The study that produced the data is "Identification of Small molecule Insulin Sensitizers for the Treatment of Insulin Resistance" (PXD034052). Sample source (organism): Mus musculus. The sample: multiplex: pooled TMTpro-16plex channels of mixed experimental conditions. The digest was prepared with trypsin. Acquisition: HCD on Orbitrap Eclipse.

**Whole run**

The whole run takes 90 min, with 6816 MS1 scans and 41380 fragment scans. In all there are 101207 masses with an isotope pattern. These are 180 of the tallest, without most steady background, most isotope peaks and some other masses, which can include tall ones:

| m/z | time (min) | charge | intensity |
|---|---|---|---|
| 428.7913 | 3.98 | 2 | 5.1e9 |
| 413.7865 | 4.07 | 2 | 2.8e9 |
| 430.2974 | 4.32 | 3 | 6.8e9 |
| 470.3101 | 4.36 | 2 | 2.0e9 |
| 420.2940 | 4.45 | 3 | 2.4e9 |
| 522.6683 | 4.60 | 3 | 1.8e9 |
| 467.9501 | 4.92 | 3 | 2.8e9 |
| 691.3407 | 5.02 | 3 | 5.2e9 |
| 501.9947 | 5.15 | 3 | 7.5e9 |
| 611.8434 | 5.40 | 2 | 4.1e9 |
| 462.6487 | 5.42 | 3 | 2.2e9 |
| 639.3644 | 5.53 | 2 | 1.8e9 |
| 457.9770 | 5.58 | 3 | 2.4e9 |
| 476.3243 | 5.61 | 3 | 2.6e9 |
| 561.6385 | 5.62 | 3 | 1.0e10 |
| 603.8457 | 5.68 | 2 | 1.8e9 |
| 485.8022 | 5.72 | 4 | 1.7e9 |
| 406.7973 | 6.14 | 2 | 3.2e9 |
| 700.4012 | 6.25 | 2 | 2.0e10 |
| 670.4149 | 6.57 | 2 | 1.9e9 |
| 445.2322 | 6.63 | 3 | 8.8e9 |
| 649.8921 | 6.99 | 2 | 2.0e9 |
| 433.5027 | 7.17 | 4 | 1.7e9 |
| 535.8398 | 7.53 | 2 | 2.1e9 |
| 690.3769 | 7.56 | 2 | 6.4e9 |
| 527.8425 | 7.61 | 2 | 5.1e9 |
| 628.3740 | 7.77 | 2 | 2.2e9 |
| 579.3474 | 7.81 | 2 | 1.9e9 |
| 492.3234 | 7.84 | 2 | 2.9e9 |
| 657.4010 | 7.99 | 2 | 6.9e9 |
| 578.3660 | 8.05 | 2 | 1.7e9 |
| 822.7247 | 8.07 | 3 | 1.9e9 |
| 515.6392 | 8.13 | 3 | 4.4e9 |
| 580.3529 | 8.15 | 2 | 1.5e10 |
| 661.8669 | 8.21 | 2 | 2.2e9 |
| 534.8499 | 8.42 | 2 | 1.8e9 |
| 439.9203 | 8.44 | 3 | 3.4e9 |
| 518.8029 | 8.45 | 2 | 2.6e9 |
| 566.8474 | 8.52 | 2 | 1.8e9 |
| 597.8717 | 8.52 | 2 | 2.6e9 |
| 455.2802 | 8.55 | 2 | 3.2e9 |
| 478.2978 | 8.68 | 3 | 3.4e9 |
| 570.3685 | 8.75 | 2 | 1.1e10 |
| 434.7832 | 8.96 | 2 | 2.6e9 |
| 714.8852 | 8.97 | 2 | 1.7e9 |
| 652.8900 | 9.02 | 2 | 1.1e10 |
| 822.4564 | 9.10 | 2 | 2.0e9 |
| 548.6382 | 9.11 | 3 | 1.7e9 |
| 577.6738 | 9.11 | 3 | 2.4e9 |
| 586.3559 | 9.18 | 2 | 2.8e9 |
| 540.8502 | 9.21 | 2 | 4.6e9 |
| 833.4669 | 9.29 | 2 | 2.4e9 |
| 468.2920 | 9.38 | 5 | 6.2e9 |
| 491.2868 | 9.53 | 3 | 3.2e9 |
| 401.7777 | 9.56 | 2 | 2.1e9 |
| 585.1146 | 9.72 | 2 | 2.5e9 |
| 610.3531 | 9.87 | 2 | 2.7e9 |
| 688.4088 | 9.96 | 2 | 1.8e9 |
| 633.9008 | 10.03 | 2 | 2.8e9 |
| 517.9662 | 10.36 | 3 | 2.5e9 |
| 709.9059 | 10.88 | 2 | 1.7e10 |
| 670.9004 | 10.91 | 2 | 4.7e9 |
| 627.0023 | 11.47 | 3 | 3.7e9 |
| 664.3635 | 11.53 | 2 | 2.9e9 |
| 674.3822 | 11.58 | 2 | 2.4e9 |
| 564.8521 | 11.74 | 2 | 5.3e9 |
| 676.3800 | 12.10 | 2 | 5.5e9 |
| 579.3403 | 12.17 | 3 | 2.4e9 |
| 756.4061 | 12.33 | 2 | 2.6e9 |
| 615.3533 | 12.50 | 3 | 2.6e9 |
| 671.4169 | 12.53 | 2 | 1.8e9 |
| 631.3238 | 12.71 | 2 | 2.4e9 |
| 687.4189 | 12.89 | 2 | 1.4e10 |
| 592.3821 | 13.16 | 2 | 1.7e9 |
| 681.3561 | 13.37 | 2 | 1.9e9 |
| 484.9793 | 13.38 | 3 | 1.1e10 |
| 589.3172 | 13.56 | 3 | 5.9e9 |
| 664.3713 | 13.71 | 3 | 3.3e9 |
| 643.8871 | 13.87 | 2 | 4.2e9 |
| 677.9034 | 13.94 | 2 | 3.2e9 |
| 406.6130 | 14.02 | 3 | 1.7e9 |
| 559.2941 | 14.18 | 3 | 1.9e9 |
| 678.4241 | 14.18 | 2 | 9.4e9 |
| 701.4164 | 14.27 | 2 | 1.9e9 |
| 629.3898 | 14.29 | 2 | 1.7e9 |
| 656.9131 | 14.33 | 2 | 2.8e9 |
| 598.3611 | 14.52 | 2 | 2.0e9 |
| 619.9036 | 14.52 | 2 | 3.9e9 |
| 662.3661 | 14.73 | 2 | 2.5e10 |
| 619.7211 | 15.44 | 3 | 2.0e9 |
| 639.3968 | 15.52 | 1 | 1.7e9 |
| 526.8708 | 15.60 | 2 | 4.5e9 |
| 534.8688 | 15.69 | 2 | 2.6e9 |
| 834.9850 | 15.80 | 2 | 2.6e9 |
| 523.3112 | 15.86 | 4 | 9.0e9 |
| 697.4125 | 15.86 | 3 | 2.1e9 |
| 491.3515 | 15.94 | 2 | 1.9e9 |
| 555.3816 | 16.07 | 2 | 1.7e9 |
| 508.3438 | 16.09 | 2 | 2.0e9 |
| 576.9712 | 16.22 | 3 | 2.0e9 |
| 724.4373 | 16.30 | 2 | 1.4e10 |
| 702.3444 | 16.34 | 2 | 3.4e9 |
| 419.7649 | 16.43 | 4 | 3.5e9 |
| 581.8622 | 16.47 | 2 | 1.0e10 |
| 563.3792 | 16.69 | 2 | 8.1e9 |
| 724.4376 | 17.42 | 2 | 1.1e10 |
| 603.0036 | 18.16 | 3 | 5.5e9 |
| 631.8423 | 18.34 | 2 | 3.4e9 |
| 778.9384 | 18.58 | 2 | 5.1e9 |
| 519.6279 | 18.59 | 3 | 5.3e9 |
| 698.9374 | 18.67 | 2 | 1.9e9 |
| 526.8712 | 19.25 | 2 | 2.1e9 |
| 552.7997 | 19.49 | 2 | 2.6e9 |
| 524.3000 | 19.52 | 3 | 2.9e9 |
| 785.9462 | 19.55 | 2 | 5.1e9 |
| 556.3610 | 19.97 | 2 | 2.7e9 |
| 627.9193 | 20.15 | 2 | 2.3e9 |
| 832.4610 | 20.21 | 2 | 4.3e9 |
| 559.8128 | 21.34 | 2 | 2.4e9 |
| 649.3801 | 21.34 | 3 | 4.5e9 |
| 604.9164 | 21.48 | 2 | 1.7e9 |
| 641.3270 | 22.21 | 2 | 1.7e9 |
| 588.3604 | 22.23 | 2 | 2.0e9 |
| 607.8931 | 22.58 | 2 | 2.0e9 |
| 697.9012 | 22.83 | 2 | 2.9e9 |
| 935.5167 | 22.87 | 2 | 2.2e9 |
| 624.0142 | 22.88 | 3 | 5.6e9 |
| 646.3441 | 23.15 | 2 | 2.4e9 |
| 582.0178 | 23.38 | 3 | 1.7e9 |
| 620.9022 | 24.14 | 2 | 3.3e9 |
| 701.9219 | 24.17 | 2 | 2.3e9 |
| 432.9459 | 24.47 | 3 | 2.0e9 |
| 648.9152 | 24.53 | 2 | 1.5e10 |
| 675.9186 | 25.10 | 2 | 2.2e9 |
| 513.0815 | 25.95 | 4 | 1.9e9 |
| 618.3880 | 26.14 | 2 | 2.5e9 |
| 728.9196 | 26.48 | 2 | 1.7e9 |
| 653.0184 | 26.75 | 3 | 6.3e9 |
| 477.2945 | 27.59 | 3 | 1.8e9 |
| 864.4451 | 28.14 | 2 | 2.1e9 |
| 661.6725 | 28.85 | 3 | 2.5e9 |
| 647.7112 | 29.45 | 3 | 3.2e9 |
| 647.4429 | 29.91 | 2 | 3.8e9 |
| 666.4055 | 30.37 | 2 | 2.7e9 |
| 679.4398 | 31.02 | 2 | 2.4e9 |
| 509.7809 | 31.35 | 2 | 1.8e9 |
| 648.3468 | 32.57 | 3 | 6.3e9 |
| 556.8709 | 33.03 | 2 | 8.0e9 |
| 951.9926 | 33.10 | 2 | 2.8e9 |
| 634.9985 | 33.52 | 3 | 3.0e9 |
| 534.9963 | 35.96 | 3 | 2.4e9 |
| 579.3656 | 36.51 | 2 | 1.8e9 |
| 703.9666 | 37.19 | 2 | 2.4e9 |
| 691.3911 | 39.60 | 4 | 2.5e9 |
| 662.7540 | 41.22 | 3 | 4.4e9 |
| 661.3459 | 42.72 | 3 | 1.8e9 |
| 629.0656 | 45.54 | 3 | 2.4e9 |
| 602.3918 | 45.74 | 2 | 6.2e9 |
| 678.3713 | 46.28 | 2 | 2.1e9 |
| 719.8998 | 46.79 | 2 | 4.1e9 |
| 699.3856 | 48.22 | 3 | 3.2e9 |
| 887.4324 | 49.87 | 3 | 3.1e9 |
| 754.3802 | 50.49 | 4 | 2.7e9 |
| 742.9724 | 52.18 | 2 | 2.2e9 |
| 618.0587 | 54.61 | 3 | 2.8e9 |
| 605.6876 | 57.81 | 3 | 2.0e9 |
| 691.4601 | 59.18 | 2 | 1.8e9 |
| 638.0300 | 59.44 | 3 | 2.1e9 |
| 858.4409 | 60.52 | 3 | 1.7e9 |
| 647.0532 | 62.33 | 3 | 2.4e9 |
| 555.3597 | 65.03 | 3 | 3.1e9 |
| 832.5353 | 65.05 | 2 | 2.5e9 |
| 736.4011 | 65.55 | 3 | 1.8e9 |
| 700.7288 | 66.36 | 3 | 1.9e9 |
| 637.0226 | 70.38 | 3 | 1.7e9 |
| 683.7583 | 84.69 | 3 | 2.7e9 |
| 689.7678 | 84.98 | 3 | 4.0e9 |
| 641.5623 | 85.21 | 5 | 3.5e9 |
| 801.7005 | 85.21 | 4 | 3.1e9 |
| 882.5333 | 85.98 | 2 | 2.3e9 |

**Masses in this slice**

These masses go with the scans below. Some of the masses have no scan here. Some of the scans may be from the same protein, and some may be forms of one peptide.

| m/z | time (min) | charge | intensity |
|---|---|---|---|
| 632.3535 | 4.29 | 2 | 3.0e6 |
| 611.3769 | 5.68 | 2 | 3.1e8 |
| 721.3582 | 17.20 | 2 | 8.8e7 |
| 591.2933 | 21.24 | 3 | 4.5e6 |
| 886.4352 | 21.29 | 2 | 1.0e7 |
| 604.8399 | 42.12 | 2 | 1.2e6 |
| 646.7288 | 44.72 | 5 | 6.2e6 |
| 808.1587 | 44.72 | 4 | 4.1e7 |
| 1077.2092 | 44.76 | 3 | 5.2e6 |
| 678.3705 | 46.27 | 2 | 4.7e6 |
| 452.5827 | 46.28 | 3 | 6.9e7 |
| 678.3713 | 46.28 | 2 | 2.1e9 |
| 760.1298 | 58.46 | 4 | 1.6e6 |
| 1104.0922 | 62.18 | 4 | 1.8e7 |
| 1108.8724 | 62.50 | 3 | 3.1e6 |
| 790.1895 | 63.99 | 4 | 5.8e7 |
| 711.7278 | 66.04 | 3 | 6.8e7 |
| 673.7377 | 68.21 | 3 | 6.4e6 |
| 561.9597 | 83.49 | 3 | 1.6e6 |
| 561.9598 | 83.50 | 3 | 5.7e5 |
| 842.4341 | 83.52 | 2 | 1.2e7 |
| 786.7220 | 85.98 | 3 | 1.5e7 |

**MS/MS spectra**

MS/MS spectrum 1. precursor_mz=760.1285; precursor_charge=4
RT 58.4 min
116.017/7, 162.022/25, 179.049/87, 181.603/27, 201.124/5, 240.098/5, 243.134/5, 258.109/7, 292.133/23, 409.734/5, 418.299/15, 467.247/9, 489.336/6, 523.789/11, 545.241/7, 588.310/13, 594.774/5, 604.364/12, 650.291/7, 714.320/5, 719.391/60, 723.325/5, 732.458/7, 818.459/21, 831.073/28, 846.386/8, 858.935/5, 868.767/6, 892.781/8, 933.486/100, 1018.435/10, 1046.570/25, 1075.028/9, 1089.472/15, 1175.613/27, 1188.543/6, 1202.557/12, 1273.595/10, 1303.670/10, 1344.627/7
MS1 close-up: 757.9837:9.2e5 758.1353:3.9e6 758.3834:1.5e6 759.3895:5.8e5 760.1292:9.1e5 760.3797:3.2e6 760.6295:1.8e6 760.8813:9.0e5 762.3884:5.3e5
Assigned peaks:
179.049  y1
292.133  y2
418.299  b1
489.336  b2
604.364  b3
719.391  b4
818.459  b5
933.486  b6
1046.570  b7
1175.613  b8
1303.670  b9
1075.028  b17++
831.073  b21+++
868.767  b22+++
240.098  internal EQ-H2O
243.134  internal LE
258.109  internal EQ
Interpretation: (tmtpro)-LADDVDLEQVANETHGHVGADLAALC(cam)
Assignment confidence: 99%
Protein: Transitional endoplasmic reticulum ATPase (Vcp, Q01853)

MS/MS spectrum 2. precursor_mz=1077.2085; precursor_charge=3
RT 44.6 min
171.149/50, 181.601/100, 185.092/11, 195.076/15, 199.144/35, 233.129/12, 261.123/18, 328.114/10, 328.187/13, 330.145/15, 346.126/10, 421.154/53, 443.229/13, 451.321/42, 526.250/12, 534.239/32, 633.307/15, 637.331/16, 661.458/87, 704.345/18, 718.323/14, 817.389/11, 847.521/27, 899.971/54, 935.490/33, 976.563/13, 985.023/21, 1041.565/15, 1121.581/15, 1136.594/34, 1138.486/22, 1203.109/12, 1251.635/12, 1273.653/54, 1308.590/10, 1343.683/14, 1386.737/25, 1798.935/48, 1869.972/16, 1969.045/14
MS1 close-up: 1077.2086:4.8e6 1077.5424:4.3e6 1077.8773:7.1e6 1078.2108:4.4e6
Assigned peaks:
451.321  y1
661.458  y3
847.521  y5
976.563  y6
1136.594  y7
1273.653  y8
637.331  y8++
1386.737  y9
1798.935  y13
899.971  y13++
1869.972  y14
935.490  y14++
1969.045  y15
985.023  y15++
1041.565  y16++
1121.581  y17++
1203.109  y18++
1251.635  y19++
1343.683  y21++
199.144  b2
328.187  b3
526.250  b5-H2O
171.149  a2
185.092  internal PS
233.129  internal PY-CO
261.123  internal PY
328.114  internal ETD-H2O
346.126  internal ETD
421.154  internal PYC(cam)
534.239  internal PYC(cam)I
633.307  internal PYC(cam)IV
704.345  internal PYC(cam)IVA
718.323  internal PSPYC(cam)I
Interpretation: VVETDPSPYC(cam)IVAPDTVIHC(cam)EGEPIK(tmtpro)
Assignment confidence: 99%
Protein: Transitional endoplasmic reticulum ATPase (Vcp, Q01853)

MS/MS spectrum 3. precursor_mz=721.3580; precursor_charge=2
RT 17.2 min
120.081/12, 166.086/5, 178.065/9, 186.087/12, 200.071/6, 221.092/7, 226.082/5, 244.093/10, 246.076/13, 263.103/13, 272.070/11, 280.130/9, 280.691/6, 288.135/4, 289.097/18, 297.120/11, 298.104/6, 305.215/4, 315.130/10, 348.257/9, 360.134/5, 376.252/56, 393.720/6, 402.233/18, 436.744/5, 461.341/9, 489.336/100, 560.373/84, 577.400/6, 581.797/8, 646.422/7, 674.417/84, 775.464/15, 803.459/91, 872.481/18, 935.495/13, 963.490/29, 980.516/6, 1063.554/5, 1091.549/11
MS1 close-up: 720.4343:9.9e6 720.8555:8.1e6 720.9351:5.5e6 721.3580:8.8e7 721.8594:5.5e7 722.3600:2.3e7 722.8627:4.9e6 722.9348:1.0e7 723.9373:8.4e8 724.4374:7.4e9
Assigned peaks:
166.086  y1
280.130  y2
376.252  b1
489.336  b2
560.373  b3
674.417  b4
803.459  b5
963.490  b6
1091.549  b7
263.103  y2-NH3
348.257  a1
461.341  a2
646.422  a4
775.464  a5
935.495  a6
1063.554  a7
186.087  internal AN
226.082  internal NE-H2O
244.093  internal NE
289.097  internal C(cam)Q
297.120  internal ANE-H2O
315.130  internal ANE
360.134  internal C(cam)QA
120.081  imm(F)
305.215  tag ion
Interpretation: (tmtpro)-AIANEC(cam)QANF
Assignment confidence: 99%
Protein: Transitional endoplasmic reticulum ATPase (Vcp, Q01853)

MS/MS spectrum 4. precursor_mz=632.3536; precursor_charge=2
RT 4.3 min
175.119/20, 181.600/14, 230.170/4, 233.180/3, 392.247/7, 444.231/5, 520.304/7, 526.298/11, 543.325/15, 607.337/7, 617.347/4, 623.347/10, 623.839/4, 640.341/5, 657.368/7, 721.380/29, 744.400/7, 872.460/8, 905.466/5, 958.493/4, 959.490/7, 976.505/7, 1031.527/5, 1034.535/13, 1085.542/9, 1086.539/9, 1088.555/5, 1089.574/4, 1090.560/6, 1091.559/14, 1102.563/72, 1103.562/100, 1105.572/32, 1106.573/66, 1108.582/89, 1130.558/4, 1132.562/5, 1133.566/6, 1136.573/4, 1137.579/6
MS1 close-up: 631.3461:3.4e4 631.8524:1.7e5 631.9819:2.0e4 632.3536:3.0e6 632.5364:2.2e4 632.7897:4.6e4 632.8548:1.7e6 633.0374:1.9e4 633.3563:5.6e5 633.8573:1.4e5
Assigned peaks:
175.119  y1
543.325  y5
657.368  y6
744.400  y7
872.460  y8
392.247  b1
520.304  b2
607.337  b3
721.380  b4
905.466  b6
976.505  b7
526.298  y5-NH3
640.341  y6-NH3
958.493  b7-H2O
623.347  parent-H2O++
623.839  parent-NH3++
Interpretation: (tmtpro)-SQSNPSALR
Assignment confidence: 99%
Protein: Transitional endoplasmic reticulum ATPase (Vcp, Q01853)

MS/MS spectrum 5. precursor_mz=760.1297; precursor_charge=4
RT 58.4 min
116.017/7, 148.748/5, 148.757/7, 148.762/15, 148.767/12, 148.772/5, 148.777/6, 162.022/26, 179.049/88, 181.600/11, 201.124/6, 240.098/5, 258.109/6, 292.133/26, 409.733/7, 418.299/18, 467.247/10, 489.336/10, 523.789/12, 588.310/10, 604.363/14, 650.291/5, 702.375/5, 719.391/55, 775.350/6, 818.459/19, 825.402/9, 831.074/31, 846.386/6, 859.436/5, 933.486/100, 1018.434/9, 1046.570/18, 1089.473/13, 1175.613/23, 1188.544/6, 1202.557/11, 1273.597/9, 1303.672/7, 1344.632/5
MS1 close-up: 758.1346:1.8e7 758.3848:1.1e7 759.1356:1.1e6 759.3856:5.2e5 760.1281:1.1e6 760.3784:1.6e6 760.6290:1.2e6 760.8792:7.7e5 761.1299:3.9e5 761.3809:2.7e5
The same precursor as scan 1 and at about the same time. Shared peaks include scan 1's b5, b6, b7, b8, b9, b21+++, y1 and y2.
Assigned peaks:
179.049  y1
292.133  y2
418.299  b1
489.336  b2
604.363  b3
719.391  b4
818.459  b5
933.486  b6
1046.570  b7
1175.613  b8
1303.672  b9
831.074  b21+++
240.098  internal EQ-H2O
258.109  internal EQ
Interpretation: (tmtpro)-LADDVDLEQVANETHGHVGADLAALC(cam)
Assignment confidence: 90%
Protein: Transitional endoplasmic reticulum ATPase (Vcp, Q01853)

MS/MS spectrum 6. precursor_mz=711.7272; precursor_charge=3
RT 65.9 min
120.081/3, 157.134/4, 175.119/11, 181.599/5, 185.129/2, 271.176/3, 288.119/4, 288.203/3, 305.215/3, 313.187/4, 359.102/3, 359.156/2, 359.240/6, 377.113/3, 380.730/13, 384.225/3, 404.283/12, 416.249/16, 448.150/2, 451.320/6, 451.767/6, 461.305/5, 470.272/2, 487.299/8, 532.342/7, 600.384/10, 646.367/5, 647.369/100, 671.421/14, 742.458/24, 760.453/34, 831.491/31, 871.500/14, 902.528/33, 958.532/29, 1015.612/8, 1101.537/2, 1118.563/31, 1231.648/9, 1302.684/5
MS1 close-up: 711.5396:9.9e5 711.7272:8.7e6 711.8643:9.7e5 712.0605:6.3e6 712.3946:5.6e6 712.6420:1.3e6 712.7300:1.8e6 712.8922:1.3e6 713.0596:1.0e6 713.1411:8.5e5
Assigned peaks:
175.119  y1
288.203  y2
359.240  y3
487.299  y4
600.384  y5
671.421  y6
742.458  y7
871.500  y8
958.532  y9
1118.563  y10
1231.648  y11
1302.684  y12
404.283  b1
461.305  b2
532.342  b3
647.369  b4
760.453  b5
831.491  b6
902.528  b7
1015.612  b8
271.176  y2-NH3
470.272  y4-NH3
1101.537  y10-NH3
157.134  internal LA-CO
185.129  internal LA
288.119  internal SEA
313.187  internal ALQ
359.102  internal C(cam)SE-H2O
359.156  internal SEAA
377.113  internal C(cam)SE
384.225  internal AALQ
448.150  internal C(cam)SEA
305.215  tag ion
Interpretation: (tmtpro)-VGADLAALC(cam)SEAALQAIR
Assignment confidence: 99%
Protein: Transitional endoplasmic reticulum ATPase (Vcp, Q01853)

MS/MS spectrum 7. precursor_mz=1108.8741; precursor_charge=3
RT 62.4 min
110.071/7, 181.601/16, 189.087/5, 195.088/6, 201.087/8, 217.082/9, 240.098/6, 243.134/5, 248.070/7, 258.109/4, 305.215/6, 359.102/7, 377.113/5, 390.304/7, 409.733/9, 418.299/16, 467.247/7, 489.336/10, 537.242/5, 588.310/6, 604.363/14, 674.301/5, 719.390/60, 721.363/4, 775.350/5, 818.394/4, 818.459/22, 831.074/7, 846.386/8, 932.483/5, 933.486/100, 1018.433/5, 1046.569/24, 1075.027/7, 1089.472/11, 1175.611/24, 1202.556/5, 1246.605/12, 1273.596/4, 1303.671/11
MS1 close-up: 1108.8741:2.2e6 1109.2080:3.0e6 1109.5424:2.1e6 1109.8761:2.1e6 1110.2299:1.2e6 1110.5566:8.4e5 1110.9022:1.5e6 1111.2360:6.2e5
Compared with scan 5, the neutral mass is about 287.11 Da heavier. Recurring here: that scan's b2, b3, b4, b5, b6, b7, b8 and b9.
Assigned peaks:
418.299  b1
489.336  b2
604.363  b3
719.390  b4
818.459  b5
933.486  b6
1046.569  b7
1175.611  b8
1303.671  b9
1075.027  b17++
201.087  y2-H2O
390.304  a1
189.087  internal SE-CO
195.088  internal HG
217.082  internal SE
240.098  internal EQ-H2O
243.134  internal LE
248.070  internal C(cam)S
258.109  internal EQ
359.102  internal C(cam)SE-H2O
377.113  internal C(cam)SE
110.071  imm(H)
305.215  tag ion
Interpretation: (tmtpro)-LADDVDLEQVANETHGHVGADLAALC(cam)SEA
Assignment confidence: 90%
Protein: Transitional endoplasmic reticulum ATPase (Vcp, Q01853)

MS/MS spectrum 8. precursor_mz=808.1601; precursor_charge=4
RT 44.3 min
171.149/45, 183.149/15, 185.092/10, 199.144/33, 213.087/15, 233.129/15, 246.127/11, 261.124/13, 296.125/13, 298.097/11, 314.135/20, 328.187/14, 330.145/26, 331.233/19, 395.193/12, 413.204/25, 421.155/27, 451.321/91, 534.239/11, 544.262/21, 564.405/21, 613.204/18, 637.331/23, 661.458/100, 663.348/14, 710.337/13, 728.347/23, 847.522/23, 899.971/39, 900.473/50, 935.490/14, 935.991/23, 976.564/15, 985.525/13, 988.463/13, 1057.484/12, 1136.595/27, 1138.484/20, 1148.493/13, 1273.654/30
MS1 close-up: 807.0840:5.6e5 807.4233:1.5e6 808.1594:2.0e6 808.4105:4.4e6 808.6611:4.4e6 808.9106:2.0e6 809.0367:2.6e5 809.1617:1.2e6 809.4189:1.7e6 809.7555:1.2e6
Same neutral mass as scan 2, at another charge and at about the same time. The peaks in common include scan 2's y3, y5, y6, y7, y8, y8++, y13++ and y14++.
Assigned peaks:
451.321  y1
564.405  y2
661.458  y3
331.233  y3++
847.522  y5
976.564  y6
1136.595  y7
1273.654  y8
637.331  y8++
899.971  y13++
935.490  y14++
199.144  b2
328.187  b3
544.262  b5
728.347  b7
988.463  b9
1148.493  b10
710.337  b7-H2O
171.149  a2
185.092  internal PS
213.087  internal DP
233.129  internal PY-CO
261.124  internal PY
296.125  internal TDP-H2O
298.097  internal HC(cam)
314.135  internal TDP
413.204  internal PDTV
421.155  internal PYC(cam)
534.239  internal PYC(cam)I
663.348  internal PDTVIH
900.473  y13++ 13C
935.991  y14++ 13C
Interpretation: VVETDPSPYC(cam)IVAPDTVIHC(cam)EGEPIK(tmtpro)
Assignment confidence: 99%
Protein: Transitional endoplasmic reticulum ATPase (Vcp, Q01853)

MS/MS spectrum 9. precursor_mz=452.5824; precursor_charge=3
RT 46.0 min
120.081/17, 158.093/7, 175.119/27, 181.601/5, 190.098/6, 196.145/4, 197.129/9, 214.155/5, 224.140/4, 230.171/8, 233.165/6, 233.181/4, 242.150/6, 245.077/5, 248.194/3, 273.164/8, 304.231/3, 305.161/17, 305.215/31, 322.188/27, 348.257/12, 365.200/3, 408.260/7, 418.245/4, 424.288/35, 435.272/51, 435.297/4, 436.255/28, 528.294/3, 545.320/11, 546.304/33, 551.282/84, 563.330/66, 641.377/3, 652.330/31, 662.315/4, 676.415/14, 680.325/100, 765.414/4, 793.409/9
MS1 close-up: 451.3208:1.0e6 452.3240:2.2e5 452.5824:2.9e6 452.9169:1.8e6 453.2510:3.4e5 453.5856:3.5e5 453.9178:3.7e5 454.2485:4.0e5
Assigned peaks:
175.119  y1
322.188  y2
435.272  y3
563.330  y4
676.415  y5
436.255  b1
551.282  b2
680.325  b3
793.409  b4
158.093  y1-NH3
305.161  y2-NH3
418.245  y3-NH3
545.320  y4-H2O
546.304  y4-NH3
662.315  b3-H2O
408.260  a1
652.330  a3
765.414  a4
214.155  internal LQ-CO
242.150  internal LQ
245.077  internal DE
120.081  imm(F)
305.215  tag ion
Interpretation: (tmtpro)-MDELQLFR
Assignment confidence: 99%
Protein: Transitional endoplasmic reticulum ATPase (Vcp, Q01853)

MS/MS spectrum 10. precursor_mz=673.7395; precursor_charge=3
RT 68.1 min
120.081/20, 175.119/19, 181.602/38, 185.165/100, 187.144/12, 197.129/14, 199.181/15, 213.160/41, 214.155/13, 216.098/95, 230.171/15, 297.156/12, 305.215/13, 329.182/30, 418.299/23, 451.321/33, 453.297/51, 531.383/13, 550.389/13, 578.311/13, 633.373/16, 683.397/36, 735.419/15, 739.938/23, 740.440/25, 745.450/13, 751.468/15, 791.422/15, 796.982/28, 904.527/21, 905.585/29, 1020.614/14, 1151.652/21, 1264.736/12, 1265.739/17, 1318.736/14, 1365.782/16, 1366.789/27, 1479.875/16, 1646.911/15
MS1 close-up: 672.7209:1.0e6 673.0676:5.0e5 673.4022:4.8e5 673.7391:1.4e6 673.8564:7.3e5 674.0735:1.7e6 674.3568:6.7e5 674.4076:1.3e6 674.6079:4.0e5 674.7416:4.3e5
Assigned peaks:
175.119  y1
905.585  y5
453.297  y5++
1020.614  y6
1151.652  y7
1264.736  y8
1365.782  y9
683.397  y9++
739.938  y10++
213.160  b2
185.165  a2
329.182  internal SQL
305.215  tag ion
740.440  y10++ 13C
1265.739  y8 13C
Interpretation: IVSQLLTLMDGLK(tmtpro)QR
Assignment confidence: 99%
Protein: Transitional endoplasmic reticulum ATPase (Vcp, Q01853)

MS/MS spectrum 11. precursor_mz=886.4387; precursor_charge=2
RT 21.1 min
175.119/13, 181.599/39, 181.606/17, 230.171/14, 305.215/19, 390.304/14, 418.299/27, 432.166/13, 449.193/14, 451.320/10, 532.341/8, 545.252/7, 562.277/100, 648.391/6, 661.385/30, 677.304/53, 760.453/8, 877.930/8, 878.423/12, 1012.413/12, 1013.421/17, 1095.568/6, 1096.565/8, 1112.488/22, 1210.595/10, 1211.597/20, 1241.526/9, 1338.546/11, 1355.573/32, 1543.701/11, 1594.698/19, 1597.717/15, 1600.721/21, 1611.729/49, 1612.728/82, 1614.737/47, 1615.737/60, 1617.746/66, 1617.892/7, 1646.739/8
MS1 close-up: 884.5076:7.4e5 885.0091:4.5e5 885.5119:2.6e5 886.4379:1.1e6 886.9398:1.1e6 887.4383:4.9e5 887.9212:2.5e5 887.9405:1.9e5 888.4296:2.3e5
Assigned peaks:
175.119  y1
449.193  y4
562.277  y5
677.304  y6
1012.413  y9
418.299  b1
532.341  b2
661.385  b3
760.453  b4
1095.568  b7
1210.595  b8
432.166  y4-NH3
545.252  y5-NH3
390.304  a1
877.930  parent-NH3++
305.215  tag ion
1096.565  b7 13C
Interpretation: (tmtpro)-LNEVGYDDIGGC(cam)R
Assignment confidence: 99%
Protein: Transitional endoplasmic reticulum ATPase (Vcp, Q01853)

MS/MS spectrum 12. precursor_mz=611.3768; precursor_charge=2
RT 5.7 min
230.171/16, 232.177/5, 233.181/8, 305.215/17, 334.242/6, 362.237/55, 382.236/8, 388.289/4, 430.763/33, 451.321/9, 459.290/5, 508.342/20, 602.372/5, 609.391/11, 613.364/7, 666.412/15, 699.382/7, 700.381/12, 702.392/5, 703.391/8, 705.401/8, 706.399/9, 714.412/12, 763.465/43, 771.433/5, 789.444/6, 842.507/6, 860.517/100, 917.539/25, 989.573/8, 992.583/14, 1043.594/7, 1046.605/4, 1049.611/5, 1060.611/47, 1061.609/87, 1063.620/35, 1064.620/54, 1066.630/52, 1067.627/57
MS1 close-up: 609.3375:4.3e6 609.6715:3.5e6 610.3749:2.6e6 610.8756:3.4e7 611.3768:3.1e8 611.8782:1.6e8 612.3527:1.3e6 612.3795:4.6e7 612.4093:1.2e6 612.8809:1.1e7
Assigned peaks:
451.321  y1
508.342  y2
609.391  y3
666.412  y4
763.465  y5
382.236  y5++
860.517  y6
430.763  y6++
362.237  b1
459.290  b2
613.364  b4
714.412  b5
771.433  b6
842.507  y6-H2O
334.242  a1
602.372  parent-H2O++
305.215  tag ion
Interpretation: (tmtpro)-GPPGTGK(tmtpro)
Assignment confidence: 99%
Protein: Transitional endoplasmic reticulum ATPase (Vcp, Q01853) (or a close relative)

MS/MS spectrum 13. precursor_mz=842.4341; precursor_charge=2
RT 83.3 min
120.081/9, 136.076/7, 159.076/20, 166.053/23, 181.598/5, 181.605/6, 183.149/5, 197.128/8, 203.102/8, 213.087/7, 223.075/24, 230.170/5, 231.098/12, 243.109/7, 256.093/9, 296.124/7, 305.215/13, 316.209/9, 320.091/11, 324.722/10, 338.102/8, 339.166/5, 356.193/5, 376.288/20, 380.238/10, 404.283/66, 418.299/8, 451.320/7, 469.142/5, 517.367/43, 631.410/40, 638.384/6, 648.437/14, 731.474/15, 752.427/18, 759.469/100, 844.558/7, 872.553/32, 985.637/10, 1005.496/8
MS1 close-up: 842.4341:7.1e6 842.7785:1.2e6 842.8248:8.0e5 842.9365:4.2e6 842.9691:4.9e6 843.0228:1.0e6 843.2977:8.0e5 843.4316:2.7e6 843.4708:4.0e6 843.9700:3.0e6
Assigned peaks:
166.053  y1
223.075  y2
338.102  y3
469.142  y4
404.283  b1
517.367  b2
631.410  b3
759.469  b4
872.553  b5
985.637  b6
159.076  y2-CH4SO
320.091  y3-H2O
376.288  a1
731.474  a4
844.558  a5
203.102  internal TE-CO
213.087  internal TE-H2O
231.098  internal TE
243.109  internal NQ
356.193  internal INQ
305.215  tag ion
Interpretation: (tmtpro)-VINQILTEMDGM(ox)
Assignment confidence: 99%
Protein: Transitional endoplasmic reticulum ATPase (Vcp, Q01853)

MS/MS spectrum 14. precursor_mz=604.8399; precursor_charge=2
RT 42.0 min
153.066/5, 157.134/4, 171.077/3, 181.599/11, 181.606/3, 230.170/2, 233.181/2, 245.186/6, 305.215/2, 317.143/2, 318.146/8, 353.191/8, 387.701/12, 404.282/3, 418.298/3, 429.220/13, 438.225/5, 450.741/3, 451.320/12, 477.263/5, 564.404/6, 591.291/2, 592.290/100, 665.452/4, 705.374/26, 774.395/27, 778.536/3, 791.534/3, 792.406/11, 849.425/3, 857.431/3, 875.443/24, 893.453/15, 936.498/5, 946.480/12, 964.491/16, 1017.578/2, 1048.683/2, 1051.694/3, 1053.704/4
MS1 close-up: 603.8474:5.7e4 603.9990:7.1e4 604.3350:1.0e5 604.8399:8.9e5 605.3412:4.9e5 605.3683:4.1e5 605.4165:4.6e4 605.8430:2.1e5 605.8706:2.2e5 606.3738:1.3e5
Assigned peaks:
245.186  y2
477.263  b2
592.290  b3
705.374  b4
792.406  b5
893.453  b6
964.491  b7
774.395  b5-H2O
875.443  b6-H2O
946.480  b7-H2O
936.498  a7
305.215  tag ion
Interpretation: (tmtpro)-GDDLSTAIL
Assignment confidence: 99%
Protein: Transitional endoplasmic reticulum ATPase (Vcp, Q01853)

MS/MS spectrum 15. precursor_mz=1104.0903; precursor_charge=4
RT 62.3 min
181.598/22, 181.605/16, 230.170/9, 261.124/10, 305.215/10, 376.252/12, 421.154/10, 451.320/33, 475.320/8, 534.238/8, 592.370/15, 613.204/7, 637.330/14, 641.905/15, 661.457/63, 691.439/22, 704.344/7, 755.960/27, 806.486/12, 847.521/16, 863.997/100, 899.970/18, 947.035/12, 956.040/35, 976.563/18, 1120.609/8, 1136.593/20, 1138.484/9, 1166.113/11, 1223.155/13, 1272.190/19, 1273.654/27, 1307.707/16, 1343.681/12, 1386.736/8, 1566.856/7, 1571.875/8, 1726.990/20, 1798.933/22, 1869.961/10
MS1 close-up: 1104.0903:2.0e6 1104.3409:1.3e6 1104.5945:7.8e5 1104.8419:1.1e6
Assigned peaks:
451.320  y1
661.457  y3
847.521  y5
976.563  y6
1136.593  y7
1273.654  y8
637.330  y8++
1386.736  y9
1798.933  y13
899.970  y13++
1869.961  y14
1343.681  y21++
376.252  b1
475.320  b2
592.370  b5++
641.905  b6++
691.439  b7++
755.960  b8++
806.486  b9++
1726.990  b10
863.997  b10++
956.040  b12++
1166.113  b15++
1272.190  b17++
1307.707  b18++
947.035  b12-H2O++
261.124  internal PY
421.154  internal PYC(cam)
534.238  internal PYC(cam)I
704.344  internal PYC(cam)IVA
305.215  tag ion
Interpretation: (tmtpro)-AVEFK(tmtpro)VVETDPSPYC(cam)IVAPDTVIHC(cam)EGEPIK(tmtpro) picked at isotope +1
Assignment confidence: 99%
Protein: Transitional endoplasmic reticulum ATPase (Vcp, Q01853)

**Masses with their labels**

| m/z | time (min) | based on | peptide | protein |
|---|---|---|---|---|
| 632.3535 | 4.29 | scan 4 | (tmtpro)-SQSNPSALR | Vcp |
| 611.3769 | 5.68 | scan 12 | (tmtpro)-GPPGTGK(tmtpro) | Vcp (or a close relative) |
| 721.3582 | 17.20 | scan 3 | (tmtpro)-AIANEC(cam)QANF | Vcp |
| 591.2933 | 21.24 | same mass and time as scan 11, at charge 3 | (tmtpro)-LNEVGYDDIGGC(cam)R | Vcp |
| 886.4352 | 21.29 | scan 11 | (tmtpro)-LNEVGYDDIGGC(cam)R | Vcp |
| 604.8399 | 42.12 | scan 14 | (tmtpro)-GDDLSTAIL | Vcp |
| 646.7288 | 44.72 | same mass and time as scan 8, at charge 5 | VVETDPSPYC(cam)IVAPDTVIHC(cam)EGEPIK(tmtpro) | Vcp |
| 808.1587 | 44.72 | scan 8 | VVETDPSPYC(cam)IVAPDTVIHC(cam)EGEPIK(tmtpro) | Vcp |
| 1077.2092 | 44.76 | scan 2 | VVETDPSPYC(cam)IVAPDTVIHC(cam)EGEPIK(tmtpro) | Vcp |
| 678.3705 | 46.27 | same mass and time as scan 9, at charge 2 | (tmtpro)-MDELQLFR | Vcp |
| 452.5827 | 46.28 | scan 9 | (tmtpro)-MDELQLFR | Vcp |
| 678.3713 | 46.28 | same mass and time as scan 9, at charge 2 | (tmtpro)-MDELQLFR | Vcp |
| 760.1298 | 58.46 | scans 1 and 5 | (tmtpro)-LADDVDLEQVANETHGHVGADLAALC(cam) | Vcp |
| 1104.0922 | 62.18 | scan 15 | (tmtpro)-AVEFK(tmtpro)VVETDPSPYC(cam)IVAPDTVIHC(cam)EGEPIK(tmtpro) picked at isotope +1 | Vcp |
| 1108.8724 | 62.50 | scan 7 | (tmtpro)-LADDVDLEQVANETHGHVGADLAALC(cam)SEA | Vcp |
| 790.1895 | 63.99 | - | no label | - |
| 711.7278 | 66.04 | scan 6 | (tmtpro)-VGADLAALC(cam)SEAALQAIR | Vcp |
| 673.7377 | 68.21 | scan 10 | IVSQLLTLMDGLK(tmtpro)QR | Vcp |
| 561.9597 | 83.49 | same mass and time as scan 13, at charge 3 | (tmtpro)-VINQILTEMDGM(ox) | Vcp |
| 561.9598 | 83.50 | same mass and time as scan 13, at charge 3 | (tmtpro)-VINQILTEMDGM(ox) | Vcp |
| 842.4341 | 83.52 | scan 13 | (tmtpro)-VINQILTEMDGM(ox) | Vcp |
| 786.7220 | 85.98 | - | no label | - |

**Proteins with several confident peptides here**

- Scans 1, 2, 3, 4, 5, 6, 7, 8, 9, 10, 11, 12, 13, 14 and 15: 13 peptides of Transitional endoplasmic reticulum ATPase (Vcp, Q01853). These scans cover residues 9-17, 46-53, 160-190, 198-210, 245-251, 324-338, 390-424, 457-465, 530-539 and 600-611 of its 806 residues. 1 of the peptides could also come from a close relative.